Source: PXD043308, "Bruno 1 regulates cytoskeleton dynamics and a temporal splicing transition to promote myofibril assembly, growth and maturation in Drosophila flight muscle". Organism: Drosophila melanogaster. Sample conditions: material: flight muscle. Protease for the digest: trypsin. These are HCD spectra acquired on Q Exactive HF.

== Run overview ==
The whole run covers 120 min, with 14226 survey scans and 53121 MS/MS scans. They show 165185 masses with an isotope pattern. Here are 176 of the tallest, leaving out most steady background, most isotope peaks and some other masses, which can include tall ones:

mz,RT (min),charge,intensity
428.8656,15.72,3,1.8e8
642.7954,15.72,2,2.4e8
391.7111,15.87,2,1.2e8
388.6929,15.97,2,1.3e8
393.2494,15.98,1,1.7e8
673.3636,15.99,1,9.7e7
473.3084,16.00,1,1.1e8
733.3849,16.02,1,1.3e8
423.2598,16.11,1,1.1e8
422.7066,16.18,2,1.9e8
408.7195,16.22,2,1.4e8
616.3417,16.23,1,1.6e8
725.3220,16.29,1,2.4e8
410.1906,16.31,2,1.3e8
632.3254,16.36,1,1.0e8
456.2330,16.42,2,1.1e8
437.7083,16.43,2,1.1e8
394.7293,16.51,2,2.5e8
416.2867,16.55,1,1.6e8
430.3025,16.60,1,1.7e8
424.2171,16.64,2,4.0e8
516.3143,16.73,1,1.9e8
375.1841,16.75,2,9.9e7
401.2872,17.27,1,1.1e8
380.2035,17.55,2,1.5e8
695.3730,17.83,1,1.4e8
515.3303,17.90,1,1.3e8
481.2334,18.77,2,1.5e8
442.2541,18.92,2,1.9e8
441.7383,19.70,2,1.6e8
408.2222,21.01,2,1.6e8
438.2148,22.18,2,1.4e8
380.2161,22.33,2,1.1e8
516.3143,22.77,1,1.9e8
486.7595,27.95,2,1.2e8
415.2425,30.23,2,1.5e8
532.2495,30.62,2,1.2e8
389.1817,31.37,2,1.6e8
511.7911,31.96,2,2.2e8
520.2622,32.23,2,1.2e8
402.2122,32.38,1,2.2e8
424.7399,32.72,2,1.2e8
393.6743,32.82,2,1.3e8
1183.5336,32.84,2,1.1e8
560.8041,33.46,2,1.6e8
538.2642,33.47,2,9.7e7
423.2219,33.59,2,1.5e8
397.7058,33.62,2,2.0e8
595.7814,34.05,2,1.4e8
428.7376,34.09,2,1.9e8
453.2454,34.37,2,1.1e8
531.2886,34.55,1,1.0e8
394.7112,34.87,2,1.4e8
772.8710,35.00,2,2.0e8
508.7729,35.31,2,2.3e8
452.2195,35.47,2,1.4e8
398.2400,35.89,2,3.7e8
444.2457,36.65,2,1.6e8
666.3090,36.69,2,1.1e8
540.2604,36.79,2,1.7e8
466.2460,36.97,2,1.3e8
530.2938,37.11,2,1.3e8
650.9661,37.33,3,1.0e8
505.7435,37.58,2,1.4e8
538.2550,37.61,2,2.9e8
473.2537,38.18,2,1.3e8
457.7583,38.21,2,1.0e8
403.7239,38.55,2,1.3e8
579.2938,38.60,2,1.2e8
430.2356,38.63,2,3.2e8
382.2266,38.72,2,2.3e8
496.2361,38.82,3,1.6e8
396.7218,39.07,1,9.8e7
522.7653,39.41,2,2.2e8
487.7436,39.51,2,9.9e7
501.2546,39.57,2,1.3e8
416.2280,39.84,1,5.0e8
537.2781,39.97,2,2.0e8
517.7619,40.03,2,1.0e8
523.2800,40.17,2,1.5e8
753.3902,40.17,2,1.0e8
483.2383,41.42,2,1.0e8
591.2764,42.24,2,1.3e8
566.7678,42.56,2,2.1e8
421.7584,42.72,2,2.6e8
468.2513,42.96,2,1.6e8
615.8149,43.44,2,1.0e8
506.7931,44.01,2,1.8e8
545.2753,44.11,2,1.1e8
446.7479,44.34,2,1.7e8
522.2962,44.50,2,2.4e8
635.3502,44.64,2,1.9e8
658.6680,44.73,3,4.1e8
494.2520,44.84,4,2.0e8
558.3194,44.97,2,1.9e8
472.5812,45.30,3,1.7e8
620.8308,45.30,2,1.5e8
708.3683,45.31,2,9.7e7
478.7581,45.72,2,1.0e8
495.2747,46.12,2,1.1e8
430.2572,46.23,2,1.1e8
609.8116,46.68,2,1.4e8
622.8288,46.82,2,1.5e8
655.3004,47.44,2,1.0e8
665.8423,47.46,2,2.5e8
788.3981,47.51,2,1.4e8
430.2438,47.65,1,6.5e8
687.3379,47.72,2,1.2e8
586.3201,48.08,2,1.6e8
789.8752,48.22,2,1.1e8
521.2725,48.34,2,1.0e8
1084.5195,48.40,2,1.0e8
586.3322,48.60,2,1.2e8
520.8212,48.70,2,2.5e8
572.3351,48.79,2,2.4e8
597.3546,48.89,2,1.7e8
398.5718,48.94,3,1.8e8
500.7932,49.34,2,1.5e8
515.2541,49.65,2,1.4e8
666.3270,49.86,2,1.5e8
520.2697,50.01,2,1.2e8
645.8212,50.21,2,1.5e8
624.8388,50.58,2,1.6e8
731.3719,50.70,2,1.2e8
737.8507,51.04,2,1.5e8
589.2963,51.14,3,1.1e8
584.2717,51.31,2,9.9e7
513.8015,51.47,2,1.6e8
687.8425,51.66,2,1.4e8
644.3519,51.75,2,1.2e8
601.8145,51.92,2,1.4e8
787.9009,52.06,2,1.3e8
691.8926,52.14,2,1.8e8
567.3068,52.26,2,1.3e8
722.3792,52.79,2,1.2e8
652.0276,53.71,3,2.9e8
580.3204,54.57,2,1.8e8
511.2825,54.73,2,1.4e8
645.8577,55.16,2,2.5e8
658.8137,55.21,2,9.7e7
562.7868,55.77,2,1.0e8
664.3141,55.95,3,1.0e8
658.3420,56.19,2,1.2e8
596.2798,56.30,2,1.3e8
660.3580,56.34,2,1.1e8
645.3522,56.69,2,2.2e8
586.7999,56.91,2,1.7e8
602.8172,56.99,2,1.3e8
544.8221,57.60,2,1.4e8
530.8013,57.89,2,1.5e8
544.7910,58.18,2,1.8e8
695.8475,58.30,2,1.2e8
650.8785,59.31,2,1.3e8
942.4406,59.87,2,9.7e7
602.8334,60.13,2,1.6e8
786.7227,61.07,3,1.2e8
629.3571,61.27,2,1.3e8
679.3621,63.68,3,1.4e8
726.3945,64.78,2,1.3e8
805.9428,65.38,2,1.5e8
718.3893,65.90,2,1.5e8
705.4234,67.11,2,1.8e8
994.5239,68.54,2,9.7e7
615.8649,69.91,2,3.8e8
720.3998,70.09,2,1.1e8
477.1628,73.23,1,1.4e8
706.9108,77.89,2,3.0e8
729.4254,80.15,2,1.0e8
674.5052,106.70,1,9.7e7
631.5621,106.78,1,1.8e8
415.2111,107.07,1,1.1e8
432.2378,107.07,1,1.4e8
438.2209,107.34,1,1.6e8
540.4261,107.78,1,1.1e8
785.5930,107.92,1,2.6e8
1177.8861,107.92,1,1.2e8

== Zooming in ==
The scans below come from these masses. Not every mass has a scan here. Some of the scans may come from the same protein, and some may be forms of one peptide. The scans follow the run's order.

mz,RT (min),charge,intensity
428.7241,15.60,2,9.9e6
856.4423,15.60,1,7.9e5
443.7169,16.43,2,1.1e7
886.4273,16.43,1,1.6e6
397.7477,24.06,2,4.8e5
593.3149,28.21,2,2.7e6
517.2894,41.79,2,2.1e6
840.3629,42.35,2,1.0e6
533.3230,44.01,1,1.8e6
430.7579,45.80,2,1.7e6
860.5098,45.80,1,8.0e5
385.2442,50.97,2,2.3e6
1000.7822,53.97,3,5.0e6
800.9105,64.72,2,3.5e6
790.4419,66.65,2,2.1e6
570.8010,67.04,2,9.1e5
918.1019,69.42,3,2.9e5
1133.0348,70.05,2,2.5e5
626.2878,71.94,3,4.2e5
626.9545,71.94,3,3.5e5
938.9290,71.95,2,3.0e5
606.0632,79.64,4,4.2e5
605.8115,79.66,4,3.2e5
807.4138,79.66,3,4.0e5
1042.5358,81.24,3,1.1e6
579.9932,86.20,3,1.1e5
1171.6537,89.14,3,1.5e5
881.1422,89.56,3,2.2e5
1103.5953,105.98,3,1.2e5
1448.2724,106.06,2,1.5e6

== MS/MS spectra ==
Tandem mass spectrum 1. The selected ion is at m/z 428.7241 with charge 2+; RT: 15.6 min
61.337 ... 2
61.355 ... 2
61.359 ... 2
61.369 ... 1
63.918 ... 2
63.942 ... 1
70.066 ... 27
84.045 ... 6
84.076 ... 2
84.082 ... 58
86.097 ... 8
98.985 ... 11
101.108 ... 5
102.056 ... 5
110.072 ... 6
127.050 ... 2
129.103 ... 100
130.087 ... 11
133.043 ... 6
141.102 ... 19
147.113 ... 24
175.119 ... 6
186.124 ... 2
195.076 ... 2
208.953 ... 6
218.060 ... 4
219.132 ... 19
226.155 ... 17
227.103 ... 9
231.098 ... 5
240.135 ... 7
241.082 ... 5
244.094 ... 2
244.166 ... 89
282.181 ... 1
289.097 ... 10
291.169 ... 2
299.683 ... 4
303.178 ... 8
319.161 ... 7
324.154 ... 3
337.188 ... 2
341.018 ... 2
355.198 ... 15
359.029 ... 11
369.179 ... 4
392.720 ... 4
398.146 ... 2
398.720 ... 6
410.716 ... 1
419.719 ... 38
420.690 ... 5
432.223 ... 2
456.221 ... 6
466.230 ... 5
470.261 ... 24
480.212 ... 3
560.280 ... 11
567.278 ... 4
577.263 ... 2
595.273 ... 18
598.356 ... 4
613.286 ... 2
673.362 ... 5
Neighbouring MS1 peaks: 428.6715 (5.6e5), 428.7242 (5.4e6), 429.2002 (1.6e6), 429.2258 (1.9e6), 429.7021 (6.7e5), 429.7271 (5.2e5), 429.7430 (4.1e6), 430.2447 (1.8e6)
Best hit: EEKPEPK (confidence 0.95)
From: Thioredoxin-related transmembrane protein 1 (Dmel\CG5554, A0A0B4LHC9)
Fragment matches: 70.066 [immonium P]; 84.045 [immonium E-H2O]; 84.082 [immonium K-NH3]; 101.108 [immonium K]; 102.056 [a1]; 129.103 [y1-H2O]; 130.087 [y1-NH3]; 147.113 [y1]; 226.155 [y2-H2O]; 227.103 [PE internal]; 231.098 [a2]; 241.082 [b2-H2O]; 244.166 [y2]; 291.169 [y5-NH3²⁺]; 299.683 [y5²⁺]; 324.154 [PEP internal]; 355.198 [y3-H2O]; 369.179 [b3-H2O]; 419.719 [precursor-H2O²⁺]; 466.230 [b4-H2O]; 470.261 [y4]; 595.273 [b5-H2O]; 598.356 [y5]; 613.286 [b5]

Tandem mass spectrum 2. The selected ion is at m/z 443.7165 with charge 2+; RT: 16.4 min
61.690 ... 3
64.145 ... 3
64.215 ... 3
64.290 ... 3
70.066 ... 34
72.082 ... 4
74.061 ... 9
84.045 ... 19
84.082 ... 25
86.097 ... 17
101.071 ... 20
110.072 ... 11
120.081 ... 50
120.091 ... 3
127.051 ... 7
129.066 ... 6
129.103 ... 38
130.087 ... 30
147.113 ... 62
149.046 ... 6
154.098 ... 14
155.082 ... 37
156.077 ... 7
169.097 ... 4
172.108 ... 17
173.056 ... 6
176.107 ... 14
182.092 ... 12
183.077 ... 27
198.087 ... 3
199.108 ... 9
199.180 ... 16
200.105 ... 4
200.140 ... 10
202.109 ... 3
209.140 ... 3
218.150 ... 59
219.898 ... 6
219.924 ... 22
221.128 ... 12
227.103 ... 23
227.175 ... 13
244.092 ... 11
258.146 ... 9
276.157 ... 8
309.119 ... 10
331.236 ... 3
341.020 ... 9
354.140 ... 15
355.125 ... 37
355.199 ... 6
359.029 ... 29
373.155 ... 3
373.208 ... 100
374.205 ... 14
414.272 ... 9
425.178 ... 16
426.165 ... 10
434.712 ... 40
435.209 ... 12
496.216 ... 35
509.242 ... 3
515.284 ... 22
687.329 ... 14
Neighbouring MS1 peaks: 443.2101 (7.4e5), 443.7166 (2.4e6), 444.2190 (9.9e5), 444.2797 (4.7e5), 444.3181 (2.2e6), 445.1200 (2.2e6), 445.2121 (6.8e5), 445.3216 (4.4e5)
Best hit: QAGDAAPEK (confidence 0.99)
From: Thioredoxin-related transmembrane protein 1 (Dmel\CG5554, A0A0B4LHC9)
Fragment matches: 70.066 [immonium P]; 84.045 [immonium E-H2O]; 84.082 [immonium K-NH3]; 101.071 [a1]; 129.066 [AG internal]; 129.103 [y1-H2O]; 130.087 [y1-NH3]; 147.113 [y1]; 169.097 [AP internal]; 172.108 [a2]; 173.056 [GD internal]; 182.092 [b2-H2O]; 183.077 [b2-NH3]; 199.108 [PE-CO internal]; 200.105 [b2]; 227.103 [PE internal]; 244.092 [AGD internal]; 258.146 [y5²⁺]; 276.157 [y2]; 354.140 [b4-H2O]; 355.125 [b4-NH3]; 355.199 [y3-H2O]; 373.208 [y3]; 425.178 [b5-H2O]; 426.165 [b5-NH3]; 434.712 [precursor-H2O²⁺]; 435.209 [precursor-NH3²⁺]; 496.216 [b6-H2O]; 515.284 [y5]; 687.329 [y7]

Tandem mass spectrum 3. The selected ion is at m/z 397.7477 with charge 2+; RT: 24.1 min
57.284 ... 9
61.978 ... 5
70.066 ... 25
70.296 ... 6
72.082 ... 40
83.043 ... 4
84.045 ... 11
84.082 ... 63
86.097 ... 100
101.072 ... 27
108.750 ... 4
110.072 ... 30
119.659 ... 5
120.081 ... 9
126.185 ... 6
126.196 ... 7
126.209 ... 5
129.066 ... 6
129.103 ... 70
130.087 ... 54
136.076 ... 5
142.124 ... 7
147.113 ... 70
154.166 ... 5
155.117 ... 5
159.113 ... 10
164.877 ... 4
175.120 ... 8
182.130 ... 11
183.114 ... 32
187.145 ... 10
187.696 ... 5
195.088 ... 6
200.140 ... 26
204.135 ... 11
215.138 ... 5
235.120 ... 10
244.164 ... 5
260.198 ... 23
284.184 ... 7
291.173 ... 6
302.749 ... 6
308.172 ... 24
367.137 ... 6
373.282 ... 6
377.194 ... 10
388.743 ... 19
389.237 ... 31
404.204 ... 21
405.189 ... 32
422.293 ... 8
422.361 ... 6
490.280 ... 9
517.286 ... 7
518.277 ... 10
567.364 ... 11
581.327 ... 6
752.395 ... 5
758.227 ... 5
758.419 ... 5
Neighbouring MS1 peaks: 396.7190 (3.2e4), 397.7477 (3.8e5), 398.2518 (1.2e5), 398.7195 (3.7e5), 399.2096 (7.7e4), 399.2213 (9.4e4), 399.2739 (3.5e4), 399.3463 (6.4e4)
Best hit: QVGHILK (confidence 0.90)
From: Pyridoxal kinase (CG4446, Q6NP32)
Fragment matches: 72.082 [immonium V]; 84.045 [immonium Q-NH3]; 84.082 [immonium K-NH3]; 86.097 [immonium L/I]; 101.072 [a1]; 110.072 [immonium H]; 129.103 [y1-H2O]; 130.087 [y1-NH3]; 147.113 [y1]; 195.088 [GH internal]; 200.140 [a2]; 260.198 [y2]; 284.184 [y5²⁺]; 308.172 [GHI internal]; 373.282 [y3]; 388.743 [precursor-H2O²⁺]; 389.237 [precursor-NH3²⁺]; 404.204 [b4-H2O]; 405.189 [b4-NH3]; 517.286 [b5-H2O]; 518.277 [b5-NH3]; 567.364 [y5]

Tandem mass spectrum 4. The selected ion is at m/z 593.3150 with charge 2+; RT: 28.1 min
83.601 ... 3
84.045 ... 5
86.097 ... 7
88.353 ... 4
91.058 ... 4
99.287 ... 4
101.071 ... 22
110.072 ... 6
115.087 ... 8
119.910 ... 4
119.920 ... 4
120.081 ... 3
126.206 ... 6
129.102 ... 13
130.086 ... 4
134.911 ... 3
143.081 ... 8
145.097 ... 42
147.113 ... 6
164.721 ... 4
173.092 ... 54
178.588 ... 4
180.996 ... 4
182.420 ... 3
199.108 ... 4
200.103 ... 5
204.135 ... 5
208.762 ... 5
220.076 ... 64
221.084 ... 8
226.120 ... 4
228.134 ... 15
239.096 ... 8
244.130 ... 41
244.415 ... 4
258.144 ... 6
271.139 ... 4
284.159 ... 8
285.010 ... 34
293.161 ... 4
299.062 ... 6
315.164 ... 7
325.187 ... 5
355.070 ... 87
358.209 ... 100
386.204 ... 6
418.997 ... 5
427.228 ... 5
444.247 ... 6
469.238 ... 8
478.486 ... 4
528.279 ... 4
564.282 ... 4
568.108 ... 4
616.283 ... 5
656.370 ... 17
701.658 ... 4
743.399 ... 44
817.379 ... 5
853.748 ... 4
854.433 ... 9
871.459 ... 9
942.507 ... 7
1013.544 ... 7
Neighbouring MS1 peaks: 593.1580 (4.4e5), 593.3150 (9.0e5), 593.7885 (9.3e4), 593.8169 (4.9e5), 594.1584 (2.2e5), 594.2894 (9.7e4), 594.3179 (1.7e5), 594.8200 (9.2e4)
Best hit: TAAAQSGLQPGGK (confidence 0.99)
From: Thioredoxin-related transmembrane protein 1 (Dmel\CG5554, A0A0B4LHC9)
Fragment matches: 84.045 [immonium Q-NH3]; 86.097 [immonium L/I]; 101.071 [immonium Q]; 115.087 [AA-CO internal]; 129.102 [y1-H2O]; 130.086 [y1-NH3]; 143.081 [AA internal]; 145.097 [a2]; 147.113 [y1]; 173.092 [b2]; 200.103 [AQ internal]; 204.135 [y2]; 226.120 [b3-H2O]; 244.130 [b3]; 258.144 [SGL internal]; 271.139 [AAQ internal]; 315.164 [b4]; 358.209 [y4]; 386.204 [QSGL internal]; 427.228 [y9-H2O²⁺]; 469.238 [y5-NH3]; 656.370 [y7]; 743.399 [y8]; 854.433 [y9-NH3]; 871.459 [y9]; 942.507 [y10]; 1013.544 [y11]

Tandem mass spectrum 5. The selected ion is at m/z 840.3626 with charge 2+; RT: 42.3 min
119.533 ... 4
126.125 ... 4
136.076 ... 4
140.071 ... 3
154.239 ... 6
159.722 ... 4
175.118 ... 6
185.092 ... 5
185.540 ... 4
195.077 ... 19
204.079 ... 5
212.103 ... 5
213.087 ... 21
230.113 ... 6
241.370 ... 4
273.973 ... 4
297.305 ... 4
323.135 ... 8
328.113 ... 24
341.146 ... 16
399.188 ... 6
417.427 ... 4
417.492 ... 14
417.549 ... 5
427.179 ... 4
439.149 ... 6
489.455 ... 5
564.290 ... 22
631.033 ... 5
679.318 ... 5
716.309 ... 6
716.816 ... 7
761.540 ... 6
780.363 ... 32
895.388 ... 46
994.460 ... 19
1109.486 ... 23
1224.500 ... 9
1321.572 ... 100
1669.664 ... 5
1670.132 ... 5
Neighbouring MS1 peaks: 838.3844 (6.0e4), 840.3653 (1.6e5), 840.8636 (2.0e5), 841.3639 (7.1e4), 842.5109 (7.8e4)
Best hit: ETQPDDVDTDNQFR (confidence 0.99)
From: Protein MIX23 (Ccdc58, Q9VW41)
Fragment matches: 175.118 [y1]; 212.103 [TQ-H2O internal]; 213.087 [b2-H2O]; 230.113 [TQ internal]; 328.113 [PDD internal]; 341.146 [b3-H2O]; 427.179 [PDDV internal]; 564.290 [y4]; 679.318 [y5]; 716.309 [y12-H2O²⁺]; 716.816 [y12-H2O²⁺+i]; 780.363 [y6]; 895.388 [y7]; 994.460 [y8]; 1109.486 [y9]; 1224.500 [y10]; 1321.572 [y11]

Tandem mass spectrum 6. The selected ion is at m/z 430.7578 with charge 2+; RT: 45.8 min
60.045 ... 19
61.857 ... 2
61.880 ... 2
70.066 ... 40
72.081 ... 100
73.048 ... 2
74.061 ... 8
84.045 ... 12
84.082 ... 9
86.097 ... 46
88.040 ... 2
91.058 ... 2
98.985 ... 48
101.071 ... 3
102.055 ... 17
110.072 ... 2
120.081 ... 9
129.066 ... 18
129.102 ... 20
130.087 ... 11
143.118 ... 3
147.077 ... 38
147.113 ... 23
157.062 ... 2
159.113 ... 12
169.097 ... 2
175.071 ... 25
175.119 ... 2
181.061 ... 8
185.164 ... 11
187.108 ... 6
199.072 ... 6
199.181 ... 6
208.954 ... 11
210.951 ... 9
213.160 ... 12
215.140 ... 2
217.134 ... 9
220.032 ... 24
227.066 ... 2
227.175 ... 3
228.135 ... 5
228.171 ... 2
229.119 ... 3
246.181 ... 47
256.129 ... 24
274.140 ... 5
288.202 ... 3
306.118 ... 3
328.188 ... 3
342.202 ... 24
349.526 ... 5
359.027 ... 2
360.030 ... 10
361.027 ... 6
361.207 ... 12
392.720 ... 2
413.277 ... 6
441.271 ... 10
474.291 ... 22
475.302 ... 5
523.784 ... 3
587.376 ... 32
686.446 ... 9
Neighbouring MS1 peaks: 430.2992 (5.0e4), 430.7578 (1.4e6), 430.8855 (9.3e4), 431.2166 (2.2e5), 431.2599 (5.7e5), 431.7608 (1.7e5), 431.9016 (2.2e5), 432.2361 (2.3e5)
Best hit: SSVLLDVK (confidence 0.90)
Fragment matches: 60.045 [a1]; 72.081 [immonium V]; 84.082 [immonium K-NH3]; 86.097 [immonium L/I]; 88.040 [immonium D]; 129.102 [y1-H2O]; 130.087 [y1-NH3]; 147.077 [a2]; 147.113 [y1]; 157.062 [b2-H2O]; 159.113 [SV-CO internal]; 169.097 [SV-H2O internal]; 175.071 [b2]; 185.164 [VL-CO internal]; 187.108 [SV internal]; 199.181 [LL-CO internal]; 213.160 [VL internal]; 227.175 [LL internal]; 228.171 [y2-H2O]; 229.119 [LD internal]; 246.181 [y2]; 256.129 [b3-H2O]; 274.140 [b3]; 328.188 [LDV internal]; 342.202 [LLD internal]; 361.207 [y3]; 413.277 [SVLL internal]; 441.271 [VLLD internal]; 474.291 [y4]; 587.376 [y5]; 686.446 [y6]

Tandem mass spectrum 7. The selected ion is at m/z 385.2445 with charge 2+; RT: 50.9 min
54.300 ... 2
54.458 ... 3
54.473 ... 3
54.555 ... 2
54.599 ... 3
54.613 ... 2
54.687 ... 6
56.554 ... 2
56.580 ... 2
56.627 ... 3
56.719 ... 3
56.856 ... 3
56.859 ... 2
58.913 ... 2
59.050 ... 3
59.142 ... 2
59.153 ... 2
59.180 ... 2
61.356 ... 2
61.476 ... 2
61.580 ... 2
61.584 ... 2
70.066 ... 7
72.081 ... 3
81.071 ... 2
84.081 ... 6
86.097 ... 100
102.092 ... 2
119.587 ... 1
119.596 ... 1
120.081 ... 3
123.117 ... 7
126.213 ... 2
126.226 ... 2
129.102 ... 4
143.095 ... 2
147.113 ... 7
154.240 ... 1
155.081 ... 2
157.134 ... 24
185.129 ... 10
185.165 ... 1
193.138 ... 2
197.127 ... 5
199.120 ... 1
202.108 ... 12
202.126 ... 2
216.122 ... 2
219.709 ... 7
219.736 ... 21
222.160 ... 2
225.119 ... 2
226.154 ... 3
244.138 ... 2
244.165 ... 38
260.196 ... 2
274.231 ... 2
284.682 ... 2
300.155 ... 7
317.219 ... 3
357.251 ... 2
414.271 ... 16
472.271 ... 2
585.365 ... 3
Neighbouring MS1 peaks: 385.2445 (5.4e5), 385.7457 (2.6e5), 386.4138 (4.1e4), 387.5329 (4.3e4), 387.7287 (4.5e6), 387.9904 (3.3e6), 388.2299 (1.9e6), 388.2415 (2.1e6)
Best hit: LAIDIPK (confidence 0.70)
From: Pyridoxal kinase (CG4446, Q6NP32), if the peptide is right
Fragment matches: 70.066 [immonium P]; 84.081 [immonium K-NH3]; 86.097 [immonium L/I]; 129.102 [y1-H2O]; 147.113 [y1]; 157.134 [a2]; 185.129 [b2]; 226.154 [y2-H2O]; 244.165 [y2]; 300.155 [AID internal]; 357.251 [y3]; 472.271 [y4]; 585.365 [y5]

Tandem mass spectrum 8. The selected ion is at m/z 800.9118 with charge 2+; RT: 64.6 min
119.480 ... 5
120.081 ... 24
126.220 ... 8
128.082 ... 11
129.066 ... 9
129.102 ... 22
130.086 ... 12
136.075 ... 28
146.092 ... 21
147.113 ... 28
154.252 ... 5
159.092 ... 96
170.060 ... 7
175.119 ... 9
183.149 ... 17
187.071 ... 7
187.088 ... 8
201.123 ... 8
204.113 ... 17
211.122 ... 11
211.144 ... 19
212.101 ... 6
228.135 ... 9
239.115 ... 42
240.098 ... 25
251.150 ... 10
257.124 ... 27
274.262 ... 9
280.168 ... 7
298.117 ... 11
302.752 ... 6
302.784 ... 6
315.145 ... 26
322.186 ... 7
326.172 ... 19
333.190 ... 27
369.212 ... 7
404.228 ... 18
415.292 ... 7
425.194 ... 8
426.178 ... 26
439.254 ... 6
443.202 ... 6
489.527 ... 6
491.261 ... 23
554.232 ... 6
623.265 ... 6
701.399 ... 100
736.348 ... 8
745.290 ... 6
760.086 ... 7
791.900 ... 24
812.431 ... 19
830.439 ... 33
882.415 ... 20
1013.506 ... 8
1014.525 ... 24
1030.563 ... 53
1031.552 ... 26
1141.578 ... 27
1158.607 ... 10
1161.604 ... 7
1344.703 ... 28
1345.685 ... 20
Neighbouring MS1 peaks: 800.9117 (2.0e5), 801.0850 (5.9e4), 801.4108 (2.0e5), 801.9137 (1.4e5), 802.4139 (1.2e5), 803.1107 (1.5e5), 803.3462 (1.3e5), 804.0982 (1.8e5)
Best hit: QQWQSIEPLSAWK (confidence 0.99)
From: Thioredoxin-related transmembrane protein 1 (Dmel\CG5554, A0A0B4LHC9)
Fragment matches: 129.102 [y1-H2O]; 130.086 [y1-NH3]; 147.113 [y1]; 159.092 [immonium W]; 183.149 [PL-CO internal]; 201.123 [SI internal]; 211.144 [PL internal]; 239.115 [b2-H2O]; 240.098 [b2-NH3]; 257.124 [b2]; 315.145 [QW internal]; 333.190 [y2]; 369.212 [PLSA internal]; 404.228 [y3]; 425.194 [b3-H2O]; 426.178 [b3-NH3]; 443.202 [b3]; 491.261 [y4]; 554.232 [b4-NH3]; 701.399 [y6]; 791.900 [precursor-H2O²⁺]; 812.431 [y7-H2O]; 830.439 [y7]; 882.415 [b7-H2O]; 1030.563 [y9]; 1141.578 [y10-NH3]; 1158.607 [y10]; 1344.703 [y11]

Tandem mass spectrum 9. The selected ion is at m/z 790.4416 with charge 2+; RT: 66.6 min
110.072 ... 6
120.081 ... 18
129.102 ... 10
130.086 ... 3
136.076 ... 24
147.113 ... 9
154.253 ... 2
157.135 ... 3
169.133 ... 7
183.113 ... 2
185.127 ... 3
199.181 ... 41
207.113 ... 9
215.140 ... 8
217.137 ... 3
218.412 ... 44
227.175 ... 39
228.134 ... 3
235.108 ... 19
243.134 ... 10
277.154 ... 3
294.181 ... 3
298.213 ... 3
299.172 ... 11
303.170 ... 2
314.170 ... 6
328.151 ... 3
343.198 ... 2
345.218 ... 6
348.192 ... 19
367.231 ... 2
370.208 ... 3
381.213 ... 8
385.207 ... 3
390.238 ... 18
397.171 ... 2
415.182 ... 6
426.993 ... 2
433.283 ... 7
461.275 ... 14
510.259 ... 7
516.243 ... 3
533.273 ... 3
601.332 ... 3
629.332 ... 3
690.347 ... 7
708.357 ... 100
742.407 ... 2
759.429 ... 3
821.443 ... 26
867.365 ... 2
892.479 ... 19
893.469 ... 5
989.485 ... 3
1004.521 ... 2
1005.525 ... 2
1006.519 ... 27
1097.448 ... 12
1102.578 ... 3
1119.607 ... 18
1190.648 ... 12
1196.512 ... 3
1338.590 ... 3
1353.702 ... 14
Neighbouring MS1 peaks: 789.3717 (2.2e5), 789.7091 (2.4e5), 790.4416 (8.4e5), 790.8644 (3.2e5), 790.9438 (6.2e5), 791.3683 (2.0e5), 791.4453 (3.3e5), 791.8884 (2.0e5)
Best hit: IIYALNALPTESFK (confidence 0.99)
From: Protein MIX23 (Ccdc58, Q9VW41)
Fragment matches: 120.081 [immonium F]; 129.102 [y1-H2O]; 130.086 [y1-NH3]; 136.076 [immonium Y]; 147.113 [y1]; 157.135 [AL-CO internal]; 185.127 [AL internal]; 199.181 [a2]; 207.113 [YA-CO internal]; 227.175 [b2]; 228.134 [LN internal]; 235.108 [YA internal]; 277.154 [y2-NH3]; 294.181 [y2]; 299.172 [ALN internal]; 328.151 [PTE internal]; 348.192 [IYA internal]; 370.208 [ALNA internal]; 381.213 [y3]; 390.238 [b3]; 415.182 [PTES internal]; 433.283 [a4]; 461.275 [b4]; 510.259 [y4]; 690.347 [y6-H2O]; 708.357 [y6]; 742.407 [b7-NH3]; 759.429 [b7]; 821.443 [y7]; 892.479 [y8]; 989.485 [y9-NH3]; 1006.519 [y9]; 1102.578 [y10-NH3]; 1119.607 [y10]; 1190.648 [y11]; 1353.702 [y12]
Probable co-eluting peptide: IEAAVTEMIDDMDK (2+), giving 243.134 [b2]; 314.170 [b3]; 385.207 [b4]; 867.365 [y7]; 1097.448 [y9]; 1196.512 [y10]; 1338.590 [y12]

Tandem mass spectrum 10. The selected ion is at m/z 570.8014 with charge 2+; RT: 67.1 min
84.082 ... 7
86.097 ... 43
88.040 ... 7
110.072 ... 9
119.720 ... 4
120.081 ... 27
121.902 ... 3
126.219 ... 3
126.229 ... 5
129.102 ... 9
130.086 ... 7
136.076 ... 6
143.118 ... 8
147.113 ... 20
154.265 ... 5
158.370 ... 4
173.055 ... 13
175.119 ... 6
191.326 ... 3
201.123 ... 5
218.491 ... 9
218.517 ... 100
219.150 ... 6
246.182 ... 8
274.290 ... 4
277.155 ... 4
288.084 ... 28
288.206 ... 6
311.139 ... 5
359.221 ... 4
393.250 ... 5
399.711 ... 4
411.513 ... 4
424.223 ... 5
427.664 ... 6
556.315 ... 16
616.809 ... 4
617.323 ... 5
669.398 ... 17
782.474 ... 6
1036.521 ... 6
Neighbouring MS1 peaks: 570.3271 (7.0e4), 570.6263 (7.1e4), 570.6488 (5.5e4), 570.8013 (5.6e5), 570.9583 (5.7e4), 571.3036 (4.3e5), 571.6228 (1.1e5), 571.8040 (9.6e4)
Best hit: DGDALLYFVK (confidence 0.99)
From: Thioredoxin-related transmembrane protein 1 (Dmel\CG5554, A0A0B4LHC9)
Fragment matches: 84.082 [immonium K-NH3]; 86.097 [immonium L/I]; 88.040 [a1]; 120.081 [immonium F]; 129.102 [y1-H2O]; 130.086 [y1-NH3]; 136.076 [immonium Y]; 147.113 [y1]; 173.055 [b2]; 246.182 [y2]; 277.155 [LY internal]; 288.084 [b3]; 311.139 [YF internal]; 393.250 [y3]; 424.223 [LYF internal]; 556.315 [y4]; 669.398 [y5]; 782.474 [y6]

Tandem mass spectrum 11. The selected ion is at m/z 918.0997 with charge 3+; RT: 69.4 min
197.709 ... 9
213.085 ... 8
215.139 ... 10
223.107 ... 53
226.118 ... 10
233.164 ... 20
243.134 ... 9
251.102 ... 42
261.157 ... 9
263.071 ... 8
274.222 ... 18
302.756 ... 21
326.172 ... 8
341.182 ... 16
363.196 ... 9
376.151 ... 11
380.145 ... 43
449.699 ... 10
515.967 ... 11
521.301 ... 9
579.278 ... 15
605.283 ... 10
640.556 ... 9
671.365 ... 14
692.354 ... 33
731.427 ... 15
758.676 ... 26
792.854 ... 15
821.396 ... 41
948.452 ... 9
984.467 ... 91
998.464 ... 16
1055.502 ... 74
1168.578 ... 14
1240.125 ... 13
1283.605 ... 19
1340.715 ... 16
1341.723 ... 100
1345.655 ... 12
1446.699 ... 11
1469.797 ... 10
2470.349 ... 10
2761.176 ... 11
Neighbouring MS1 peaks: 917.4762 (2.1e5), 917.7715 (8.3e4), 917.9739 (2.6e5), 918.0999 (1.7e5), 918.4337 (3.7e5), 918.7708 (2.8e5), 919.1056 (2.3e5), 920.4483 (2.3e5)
Best hit: LPDKPGDEELDM(ox)LDLAYELTDTSR (confidence 0.90)
From: Adrenodoxin-like protein 2, mitochondrial (Fdx2, Q8SZA8)
Fragment matches: 326.172 [b3]; 341.182 [PDK internal]; 363.196 [y3]; 376.151 [LDM(ox) internal]; 605.283 [b11²⁺]; 692.354 [y6]; 792.854 [b14²⁺]; 821.396 [y7]; 984.467 [y8]; 1055.502 [y9]; 1168.578 [y10]; 1283.605 [y11]

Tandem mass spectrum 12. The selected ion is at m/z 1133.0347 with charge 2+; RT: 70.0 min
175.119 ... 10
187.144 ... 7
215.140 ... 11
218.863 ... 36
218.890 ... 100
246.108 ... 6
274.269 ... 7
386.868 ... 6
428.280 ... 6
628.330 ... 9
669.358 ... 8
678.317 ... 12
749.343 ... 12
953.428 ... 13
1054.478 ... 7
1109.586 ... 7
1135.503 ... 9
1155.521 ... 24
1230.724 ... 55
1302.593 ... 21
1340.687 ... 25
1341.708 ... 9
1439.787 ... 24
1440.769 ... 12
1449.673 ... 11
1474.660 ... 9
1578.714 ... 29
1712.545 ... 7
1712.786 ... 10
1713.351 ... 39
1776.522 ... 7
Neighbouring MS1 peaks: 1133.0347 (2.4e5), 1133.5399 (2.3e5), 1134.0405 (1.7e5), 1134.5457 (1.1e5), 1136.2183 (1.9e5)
Best hit: TLTNSGIEFFTTGFASQDNSK (confidence 0.90)
From: GH26960p (Porin2, Q9VKP2)
Fragment matches: 187.144 [a2]; 215.140 [b2]; 669.358 [b7-H2O]; 678.317 [y6]; 749.343 [y7]; 953.428 [y9]; 1054.478 [y10]; 1155.521 [y11]; 1302.593 [y12]; 1449.673 [y13]; 1578.714 [y14]

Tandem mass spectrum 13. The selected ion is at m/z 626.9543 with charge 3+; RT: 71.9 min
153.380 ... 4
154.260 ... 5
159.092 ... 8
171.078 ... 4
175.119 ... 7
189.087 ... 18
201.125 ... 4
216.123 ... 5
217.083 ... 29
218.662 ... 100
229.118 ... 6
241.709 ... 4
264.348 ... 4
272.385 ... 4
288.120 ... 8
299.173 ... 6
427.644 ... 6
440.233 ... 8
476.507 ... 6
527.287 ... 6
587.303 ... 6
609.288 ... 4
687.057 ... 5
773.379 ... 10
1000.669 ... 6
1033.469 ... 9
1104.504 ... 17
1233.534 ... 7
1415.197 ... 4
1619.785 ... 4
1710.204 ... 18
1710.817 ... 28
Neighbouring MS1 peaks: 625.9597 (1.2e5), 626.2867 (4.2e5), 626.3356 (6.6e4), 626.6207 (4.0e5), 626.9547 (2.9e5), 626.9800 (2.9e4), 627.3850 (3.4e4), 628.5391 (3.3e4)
Best hit: SEAAVWEAMEWFHQR via the M+2 peak (confidence 0.99)
From: Pyridoxal kinase (CG4446, Q6NP32)
Fragment matches: 159.092 [immonium W]; 175.119 [y1]; 189.087 [a2]; 217.083 [b2]; 288.120 [b3]; 440.233 [y3]; 587.303 [y4]; 773.379 [y5]; 1033.469 [y7]; 1104.504 [y8]; 1233.534 [y9]

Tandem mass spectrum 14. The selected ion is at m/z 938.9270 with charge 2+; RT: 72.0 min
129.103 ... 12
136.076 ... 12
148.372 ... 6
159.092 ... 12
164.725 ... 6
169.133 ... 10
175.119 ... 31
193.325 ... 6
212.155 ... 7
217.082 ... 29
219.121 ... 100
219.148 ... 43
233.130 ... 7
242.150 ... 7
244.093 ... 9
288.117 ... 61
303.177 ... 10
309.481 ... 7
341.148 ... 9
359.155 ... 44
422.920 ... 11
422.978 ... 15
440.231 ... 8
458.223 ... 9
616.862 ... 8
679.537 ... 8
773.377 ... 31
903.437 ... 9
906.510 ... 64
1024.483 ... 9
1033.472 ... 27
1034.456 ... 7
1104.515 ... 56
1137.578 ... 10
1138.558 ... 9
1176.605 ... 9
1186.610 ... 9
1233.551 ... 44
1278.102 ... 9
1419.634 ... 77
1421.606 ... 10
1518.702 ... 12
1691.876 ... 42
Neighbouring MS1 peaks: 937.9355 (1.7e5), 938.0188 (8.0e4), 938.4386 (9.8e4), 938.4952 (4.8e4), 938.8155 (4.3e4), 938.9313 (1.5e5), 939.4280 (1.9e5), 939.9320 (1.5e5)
Best hit: SEAAVWEAMEWFHQR (confidence 0.99)
From: Pyridoxal kinase (CG4446, Q6NP32)
Fragment matches: 159.092 [immonium W]; 175.119 [y1]; 217.082 [b2]; 242.150 [AAV internal]; 288.117 [b3]; 303.177 [y2]; 341.148 [b4-H2O]; 359.155 [b4]; 440.231 [y3]; 458.223 [b5]; 773.377 [y5]; 1033.472 [y7]; 1104.515 [y8]; 1233.551 [y9]; 1419.634 [y10]; 1518.702 [y11]

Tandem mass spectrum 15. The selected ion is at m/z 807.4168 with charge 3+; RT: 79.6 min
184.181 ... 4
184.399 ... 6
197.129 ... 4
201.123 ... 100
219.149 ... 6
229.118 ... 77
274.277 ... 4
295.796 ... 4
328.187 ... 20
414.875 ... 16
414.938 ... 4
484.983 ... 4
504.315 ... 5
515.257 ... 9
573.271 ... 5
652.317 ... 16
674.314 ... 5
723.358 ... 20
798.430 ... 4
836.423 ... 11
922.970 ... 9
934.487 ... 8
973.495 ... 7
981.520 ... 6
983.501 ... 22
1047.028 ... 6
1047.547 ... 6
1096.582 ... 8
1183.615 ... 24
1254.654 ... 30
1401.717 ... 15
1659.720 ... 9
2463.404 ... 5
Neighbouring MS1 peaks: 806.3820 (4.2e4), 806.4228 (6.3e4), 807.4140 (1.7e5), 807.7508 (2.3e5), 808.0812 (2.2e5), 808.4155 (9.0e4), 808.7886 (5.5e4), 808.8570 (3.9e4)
Best hit: DLVFTGTGDLFASLFLAHSHGSK (confidence 0.99)
From: Pyridoxal kinase (CG4446, Q6NP32)
Fragment matches: 201.123 [a2]; 229.118 [b2]; 328.187 [b3]; 515.257 [y5]; 652.317 [y6]; 723.358 [y7]; 836.423 [y8]; 922.970 [y18²⁺]; 973.495 [y19²⁺]; 983.501 [y9]; 1047.028 [y20²⁺]; 1096.582 [y10]; 1183.615 [y11]; 1254.654 [y12]; 1401.717 [y13]

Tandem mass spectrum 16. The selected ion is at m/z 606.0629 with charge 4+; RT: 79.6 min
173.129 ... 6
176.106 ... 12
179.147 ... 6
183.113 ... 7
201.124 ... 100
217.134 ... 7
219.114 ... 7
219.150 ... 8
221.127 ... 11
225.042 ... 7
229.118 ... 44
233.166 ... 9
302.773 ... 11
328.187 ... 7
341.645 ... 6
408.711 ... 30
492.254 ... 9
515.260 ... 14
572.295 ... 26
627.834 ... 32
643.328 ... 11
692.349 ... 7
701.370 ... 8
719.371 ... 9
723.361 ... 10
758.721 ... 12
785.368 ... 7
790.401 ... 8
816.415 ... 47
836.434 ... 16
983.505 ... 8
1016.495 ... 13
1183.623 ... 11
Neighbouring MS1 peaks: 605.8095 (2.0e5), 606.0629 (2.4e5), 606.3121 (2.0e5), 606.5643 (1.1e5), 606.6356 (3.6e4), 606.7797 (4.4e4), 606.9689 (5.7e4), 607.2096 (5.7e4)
Best hit: DLVFTGTGDLFASLFLAHSHGSK via the M+1 peak (confidence 0.90)
From: Pyridoxal kinase (CG4446, Q6NP32)
Fragment matches: 201.124 [a2]; 219.114 [FA internal]; 229.118 [b2]; 328.187 [b3]; 492.254 [y9²⁺]; 515.260 [y5]; 627.834 [y12²⁺]; 701.370 [y13²⁺]; 723.361 [y7]; 758.721 [b22³⁺]; 836.434 [y8]; 983.505 [y9]; 1183.623 [y11]

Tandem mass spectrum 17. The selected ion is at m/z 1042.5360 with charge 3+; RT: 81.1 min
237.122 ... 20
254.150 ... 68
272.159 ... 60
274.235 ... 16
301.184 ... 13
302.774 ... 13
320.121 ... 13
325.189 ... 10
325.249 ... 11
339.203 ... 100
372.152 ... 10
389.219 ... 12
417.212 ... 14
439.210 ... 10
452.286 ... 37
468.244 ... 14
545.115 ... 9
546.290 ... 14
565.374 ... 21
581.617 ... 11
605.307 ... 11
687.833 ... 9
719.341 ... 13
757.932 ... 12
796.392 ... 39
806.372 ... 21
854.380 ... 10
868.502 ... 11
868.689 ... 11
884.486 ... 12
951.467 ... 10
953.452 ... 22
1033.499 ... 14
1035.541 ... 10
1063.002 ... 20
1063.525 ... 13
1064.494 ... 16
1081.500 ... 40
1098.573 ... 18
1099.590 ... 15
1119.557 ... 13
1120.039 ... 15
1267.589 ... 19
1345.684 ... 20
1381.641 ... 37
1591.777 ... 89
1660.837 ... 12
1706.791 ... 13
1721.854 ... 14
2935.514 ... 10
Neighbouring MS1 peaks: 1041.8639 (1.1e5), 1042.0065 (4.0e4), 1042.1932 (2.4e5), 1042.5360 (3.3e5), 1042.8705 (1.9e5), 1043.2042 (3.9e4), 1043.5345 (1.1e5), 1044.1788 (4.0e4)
Best hit: VATYPLQLLGFDVDPLNSVQFSNHTGYK via the M+2 peak (confidence 0.90)
From: Pyridoxal kinase (CG4446, Q6NP32)
Fragment matches: 254.150 [b3-H2O]; 272.159 [b3]; 320.121 [GFD internal]; 339.203 [PLQ internal]; 417.212 [b4-H2O]; 452.286 [PLQL internal]; 468.244 [y4]; 605.307 [y5]; 719.341 [y6]; 796.392 [y14²⁺]; 806.372 [y7]; 868.502 [b8-H2O]; 953.452 [y8]; 1063.002 [y19²⁺]; 1081.500 [y9]; 1119.557 [y20²⁺]; 1267.589 [y11]; 1381.641 [y12]; 1591.777 [y14]; 1706.791 [y15]

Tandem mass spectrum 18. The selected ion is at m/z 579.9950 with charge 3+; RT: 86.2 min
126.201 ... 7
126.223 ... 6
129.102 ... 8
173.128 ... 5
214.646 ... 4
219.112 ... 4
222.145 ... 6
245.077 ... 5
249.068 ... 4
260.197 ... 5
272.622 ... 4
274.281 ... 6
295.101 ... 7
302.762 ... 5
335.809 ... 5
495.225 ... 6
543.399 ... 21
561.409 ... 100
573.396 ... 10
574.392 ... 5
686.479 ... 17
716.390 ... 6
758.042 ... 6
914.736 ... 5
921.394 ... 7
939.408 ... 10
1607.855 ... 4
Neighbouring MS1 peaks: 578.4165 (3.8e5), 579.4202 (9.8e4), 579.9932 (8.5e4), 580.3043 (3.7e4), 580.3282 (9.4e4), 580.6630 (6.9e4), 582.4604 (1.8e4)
Best hit: DELHLDESILSLLLK (confidence 0.90)
From: E3 ubiquitin-protein ligase Ubr3 (Ubr3, Q9W3M3)
Fragment matches: 129.102 [y1-H2O]; 245.077 [b2]; 260.197 [y2]; 495.225 [b4]; 573.396 [y5]; 686.479 [y6]; 921.394 [b8-H2O]; 939.408 [b8]

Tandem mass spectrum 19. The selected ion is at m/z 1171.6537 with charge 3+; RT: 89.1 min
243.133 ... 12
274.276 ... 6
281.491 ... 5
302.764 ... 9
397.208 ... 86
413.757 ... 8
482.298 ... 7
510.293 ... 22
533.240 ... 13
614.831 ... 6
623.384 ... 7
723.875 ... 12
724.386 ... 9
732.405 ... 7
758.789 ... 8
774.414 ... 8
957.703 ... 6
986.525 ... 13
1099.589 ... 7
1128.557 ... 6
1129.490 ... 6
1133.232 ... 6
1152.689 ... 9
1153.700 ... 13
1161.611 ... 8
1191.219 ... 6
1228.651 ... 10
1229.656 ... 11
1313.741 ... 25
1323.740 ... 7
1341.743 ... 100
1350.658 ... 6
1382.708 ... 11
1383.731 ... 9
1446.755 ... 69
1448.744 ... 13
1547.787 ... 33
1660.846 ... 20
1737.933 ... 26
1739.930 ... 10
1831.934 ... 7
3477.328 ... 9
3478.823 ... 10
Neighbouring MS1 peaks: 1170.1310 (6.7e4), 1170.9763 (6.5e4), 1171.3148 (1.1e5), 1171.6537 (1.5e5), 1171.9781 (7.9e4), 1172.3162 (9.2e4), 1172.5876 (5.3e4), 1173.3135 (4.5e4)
Best hit: ELLPVYRDEIIPLADIITPNQFEVELLTEK via the M+2 peak (confidence 0.90)
From: Pyridoxal kinase (CG4446, Q6NP32)
Fragment matches: 243.133 [b2]; 397.208 [PLAD internal]; 510.293 [PLADI internal]; 614.831 [b10²⁺]; 723.875 [y12²⁺]; 732.405 [y6]; 986.525 [b8]; 1228.651 [b10]; 1229.656 [b10+i]; 1313.741 [a11]; 1323.740 [b11-H2O]; 1341.743 [b11]; 1446.755 [y12]; 1547.787 [y13]; 1737.933 [b15]

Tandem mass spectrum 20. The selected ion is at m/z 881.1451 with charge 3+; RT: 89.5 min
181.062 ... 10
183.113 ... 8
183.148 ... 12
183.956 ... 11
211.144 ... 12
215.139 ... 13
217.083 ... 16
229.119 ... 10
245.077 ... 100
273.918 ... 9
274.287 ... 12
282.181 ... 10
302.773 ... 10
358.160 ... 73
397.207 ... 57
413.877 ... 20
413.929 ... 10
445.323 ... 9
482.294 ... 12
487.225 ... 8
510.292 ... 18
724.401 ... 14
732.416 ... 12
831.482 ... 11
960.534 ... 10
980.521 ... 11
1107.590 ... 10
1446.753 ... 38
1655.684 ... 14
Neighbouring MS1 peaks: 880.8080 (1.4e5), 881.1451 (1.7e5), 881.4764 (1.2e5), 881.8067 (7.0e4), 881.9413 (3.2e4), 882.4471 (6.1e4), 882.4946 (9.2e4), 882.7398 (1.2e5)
Best hit: DEIIPLADIITPNQFEVELLTEK via the M+1 peak (confidence 0.90)
From: Pyridoxal kinase (CG4446, Q6NP32)
Fragment matches: 183.148 [IP-CO internal]; 211.144 [IP internal]; 215.139 [IT internal]; 217.083 [a2]; 229.119 [DI internal]; 245.077 [b2]; 282.181 [PLA internal]; 358.160 [b3]; 397.207 [PLAD internal]; 510.292 [PLADI internal]; 732.416 [y6]; 831.482 [y7]; 960.534 [y8]; 980.521 [b9]; 1107.590 [y9]; 1446.753 [y12]

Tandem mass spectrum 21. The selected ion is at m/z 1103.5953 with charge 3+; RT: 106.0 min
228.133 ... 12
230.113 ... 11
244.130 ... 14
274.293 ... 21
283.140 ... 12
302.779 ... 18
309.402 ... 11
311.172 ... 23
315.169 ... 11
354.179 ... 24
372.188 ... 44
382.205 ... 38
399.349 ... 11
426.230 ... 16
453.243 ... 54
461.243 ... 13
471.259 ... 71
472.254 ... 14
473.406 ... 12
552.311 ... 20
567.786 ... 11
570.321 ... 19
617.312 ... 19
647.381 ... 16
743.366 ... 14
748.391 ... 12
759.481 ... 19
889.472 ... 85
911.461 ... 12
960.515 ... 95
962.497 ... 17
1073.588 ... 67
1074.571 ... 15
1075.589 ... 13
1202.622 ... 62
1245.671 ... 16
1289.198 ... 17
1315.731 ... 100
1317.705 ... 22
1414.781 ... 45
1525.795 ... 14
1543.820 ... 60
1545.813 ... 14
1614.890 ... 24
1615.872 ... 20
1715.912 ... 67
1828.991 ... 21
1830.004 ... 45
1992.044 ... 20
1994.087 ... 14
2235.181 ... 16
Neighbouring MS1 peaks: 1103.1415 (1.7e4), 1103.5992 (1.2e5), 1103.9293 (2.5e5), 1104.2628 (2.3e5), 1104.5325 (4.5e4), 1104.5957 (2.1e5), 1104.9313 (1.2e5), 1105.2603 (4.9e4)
Best hit: VGATAAVYSAAILEYLTAEVLELAGNASK(cam)DLK (confidence 0.65); VGATAAVYSAAILEYLTAEVLELAGNASKDLK(cam) (confidence 0.05)
Too few site-determining ions to place the modification firmly.
From: Histone H2A.v (His2Av, P08985), if the peptide is right
Fragment matches (top candidate): 228.133 [b3]; 230.113 [GAT internal]; 244.130 [ATA internal]; 311.172 [b4-H2O]; 382.205 [b5-H2O]; 453.243 [b6-H2O]; 471.259 [b6]; 472.254 [y9-NH3²⁺]; 552.311 [b7-H2O]; 570.321 [b7]; 647.381 [y5]; 889.472 [y8]; 960.515 [y9]; 962.497 [b11]; 1073.588 [y10]; 1075.589 [b12]; 1202.622 [y11]; 1315.731 [y12]; 1317.705 [b14]; 1414.781 [y13]; 1525.795 [y14-H2O]; 1543.820 [y14]; 1614.890 [y15]; 1715.912 [y16]; 1828.991 [y17]; 1830.004 [y17+i]; 1992.044 [y18]; 1994.087 [b20]

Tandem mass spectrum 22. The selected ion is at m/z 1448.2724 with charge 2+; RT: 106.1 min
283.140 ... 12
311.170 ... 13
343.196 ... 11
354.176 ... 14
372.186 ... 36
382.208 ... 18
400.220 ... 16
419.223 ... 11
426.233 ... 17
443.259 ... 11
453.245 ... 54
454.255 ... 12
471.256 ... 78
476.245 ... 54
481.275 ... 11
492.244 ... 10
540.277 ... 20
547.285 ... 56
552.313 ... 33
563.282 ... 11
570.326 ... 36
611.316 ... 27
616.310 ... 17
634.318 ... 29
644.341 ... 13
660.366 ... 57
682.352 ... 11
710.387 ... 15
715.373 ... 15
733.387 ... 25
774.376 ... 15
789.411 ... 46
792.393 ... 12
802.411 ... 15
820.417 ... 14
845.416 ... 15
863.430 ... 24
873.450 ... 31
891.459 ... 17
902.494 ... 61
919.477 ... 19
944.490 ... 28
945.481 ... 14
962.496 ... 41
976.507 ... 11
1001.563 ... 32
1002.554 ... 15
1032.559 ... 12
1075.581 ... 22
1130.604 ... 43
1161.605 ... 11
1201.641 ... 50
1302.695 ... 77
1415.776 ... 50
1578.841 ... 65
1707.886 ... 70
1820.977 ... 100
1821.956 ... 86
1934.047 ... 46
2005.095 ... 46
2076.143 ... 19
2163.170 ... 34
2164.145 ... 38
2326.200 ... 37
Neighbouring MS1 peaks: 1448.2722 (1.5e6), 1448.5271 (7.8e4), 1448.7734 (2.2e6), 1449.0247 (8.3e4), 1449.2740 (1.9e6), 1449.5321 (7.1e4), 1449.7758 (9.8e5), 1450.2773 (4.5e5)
Best hit: VGATAAVYSAAILEYLTAEVLELAGNASK (confidence 0.99)
From: Histone H2A.v (His2Av, P08985)
Fragment matches: 311.170 [b4-H2O]; 343.196 [TAAV internal]; 382.208 [b5-H2O]; 400.220 [b5]; 419.223 [y4]; 443.259 [a6]; 453.245 [b6-H2O]; 471.256 [b6]; 476.245 [y5]; 547.285 [y6]; 552.313 [b7-H2O]; 570.326 [b7]; 660.366 [y7]; 715.373 [b8-H2O]; 733.387 [b8]; 789.411 [y8]; 802.411 [b9-H2O]; 820.417 [b9]; 873.450 [b10-H2O]; 891.459 [b10]; 902.494 [y9]; 944.490 [b11-H2O]; 962.496 [b11]; 1001.563 [y10]; 1075.581 [b12]; 1130.604 [y11]; 1201.641 [y12]; 1302.695 [y13]; 1415.776 [y14]; 1578.841 [y15]; 1707.886 [y16]; 1820.977 [y17]; 1934.047 [y18]; 2005.095 [y19]; 2076.143 [y20]; 2163.170 [y21]; 2326.200 [y22]

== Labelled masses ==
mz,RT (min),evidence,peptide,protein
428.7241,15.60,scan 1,EEKPEPK,Thioredoxin-related transmembrane protein 1 (A0A0B4LHC9)
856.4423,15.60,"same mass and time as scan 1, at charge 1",EEKPEPK,Thioredoxin-related transmembrane protein 1 (A0A0B4LHC9)
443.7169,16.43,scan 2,QAGDAAPEK,Thioredoxin-related transmembrane protein 1 (A0A0B4LHC9)
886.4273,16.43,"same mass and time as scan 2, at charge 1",QAGDAAPEK,Thioredoxin-related transmembrane protein 1 (A0A0B4LHC9)
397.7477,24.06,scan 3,QVGHILK,Pyridoxal kinase (Q6NP32)
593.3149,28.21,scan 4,TAAAQSGLQPGGK,Thioredoxin-related transmembrane protein 1 (A0A0B4LHC9)
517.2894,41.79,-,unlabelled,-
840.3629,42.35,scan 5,ETQPDDVDTDNQFR,Ccdc58
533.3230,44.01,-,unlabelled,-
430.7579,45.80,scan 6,SSVLLDVK,-
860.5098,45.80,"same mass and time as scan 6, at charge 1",SSVLLDVK,-
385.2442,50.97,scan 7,LAIDIPK (uncertain),"Pyridoxal kinase (Q6NP32), if the peptide is right"
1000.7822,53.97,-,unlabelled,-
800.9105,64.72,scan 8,QQWQSIEPLSAWK,Thioredoxin-related transmembrane protein 1 (A0A0B4LHC9)
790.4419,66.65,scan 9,IIYALNALPTESFK,Ccdc58
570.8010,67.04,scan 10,DGDALLYFVK,Thioredoxin-related transmembrane protein 1 (A0A0B4LHC9)
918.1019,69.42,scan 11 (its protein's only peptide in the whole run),LPDKPGDEELDM(ox)LDLAYELTDTSR,Fdx2 (rests on one peptide)
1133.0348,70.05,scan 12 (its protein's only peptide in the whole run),TLTNSGIEFFTTGFASQDNSK,Porin2 (rests on one peptide)
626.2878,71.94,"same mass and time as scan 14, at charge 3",SEAAVWEAMEWFHQR,Pyridoxal kinase (Q6NP32)
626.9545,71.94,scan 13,SEAAVWEAMEWFHQR via the M+2 peak,Pyridoxal kinase (Q6NP32)
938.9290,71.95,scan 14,SEAAVWEAMEWFHQR,Pyridoxal kinase (Q6NP32)
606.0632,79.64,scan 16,DLVFTGTGDLFASLFLAHSHGSK via the M+1 peak,Pyridoxal kinase (Q6NP32)
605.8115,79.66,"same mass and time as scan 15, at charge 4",DLVFTGTGDLFASLFLAHSHGSK,Pyridoxal kinase (Q6NP32)
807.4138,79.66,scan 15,DLVFTGTGDLFASLFLAHSHGSK,Pyridoxal kinase (Q6NP32)
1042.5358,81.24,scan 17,VATYPLQLLGFDVDPLNSVQFSNHTGYK via the M+2 peak,Pyridoxal kinase (Q6NP32)
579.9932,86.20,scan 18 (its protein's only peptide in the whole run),DELHLDESILSLLLK,Ubr3 (rests on one peptide)
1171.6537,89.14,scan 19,ELLPVYRDEIIPLADIITPNQFEVELLTEK via the M+2 peak,Pyridoxal kinase (Q6NP32)
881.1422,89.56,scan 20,DEIIPLADIITPNQFEVELLTEK via the M+1 peak,Pyridoxal kinase (Q6NP32)
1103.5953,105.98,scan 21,VGATAAVYSAAILEYLTAEVLELAGNASK(cam)DLK (uncertain),"His2Av, if the peptide is right"
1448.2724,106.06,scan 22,VGATAAVYSAAILEYLTAEVLELAGNASK,His2Av

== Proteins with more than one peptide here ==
- Scans 1, 2, 4, 8 and 10: 5 peptides of Thioredoxin-related transmembrane protein 1 (Dmel\CG5554, A0A0B4LHC9). These scans cover residues 25-37, 126-135, 137-149 and 302-317 of its 330 residues.
- Scans 3, 13, 14, 15, 16, 17, 19 and 20: 6 peptides of Pyridoxal kinase (CG4446, Q6NP32). These scans cover residues 60-87, 131-137, 165-194, 198-212 and 253-275 of its 336 residues. Scan 7 may belong here too.
- Scans 5 and 9: 2 peptides of Protein MIX23 (Ccdc58, Q9VW41). These scans cover residues 25-38 and 84-97 of its 136 residues.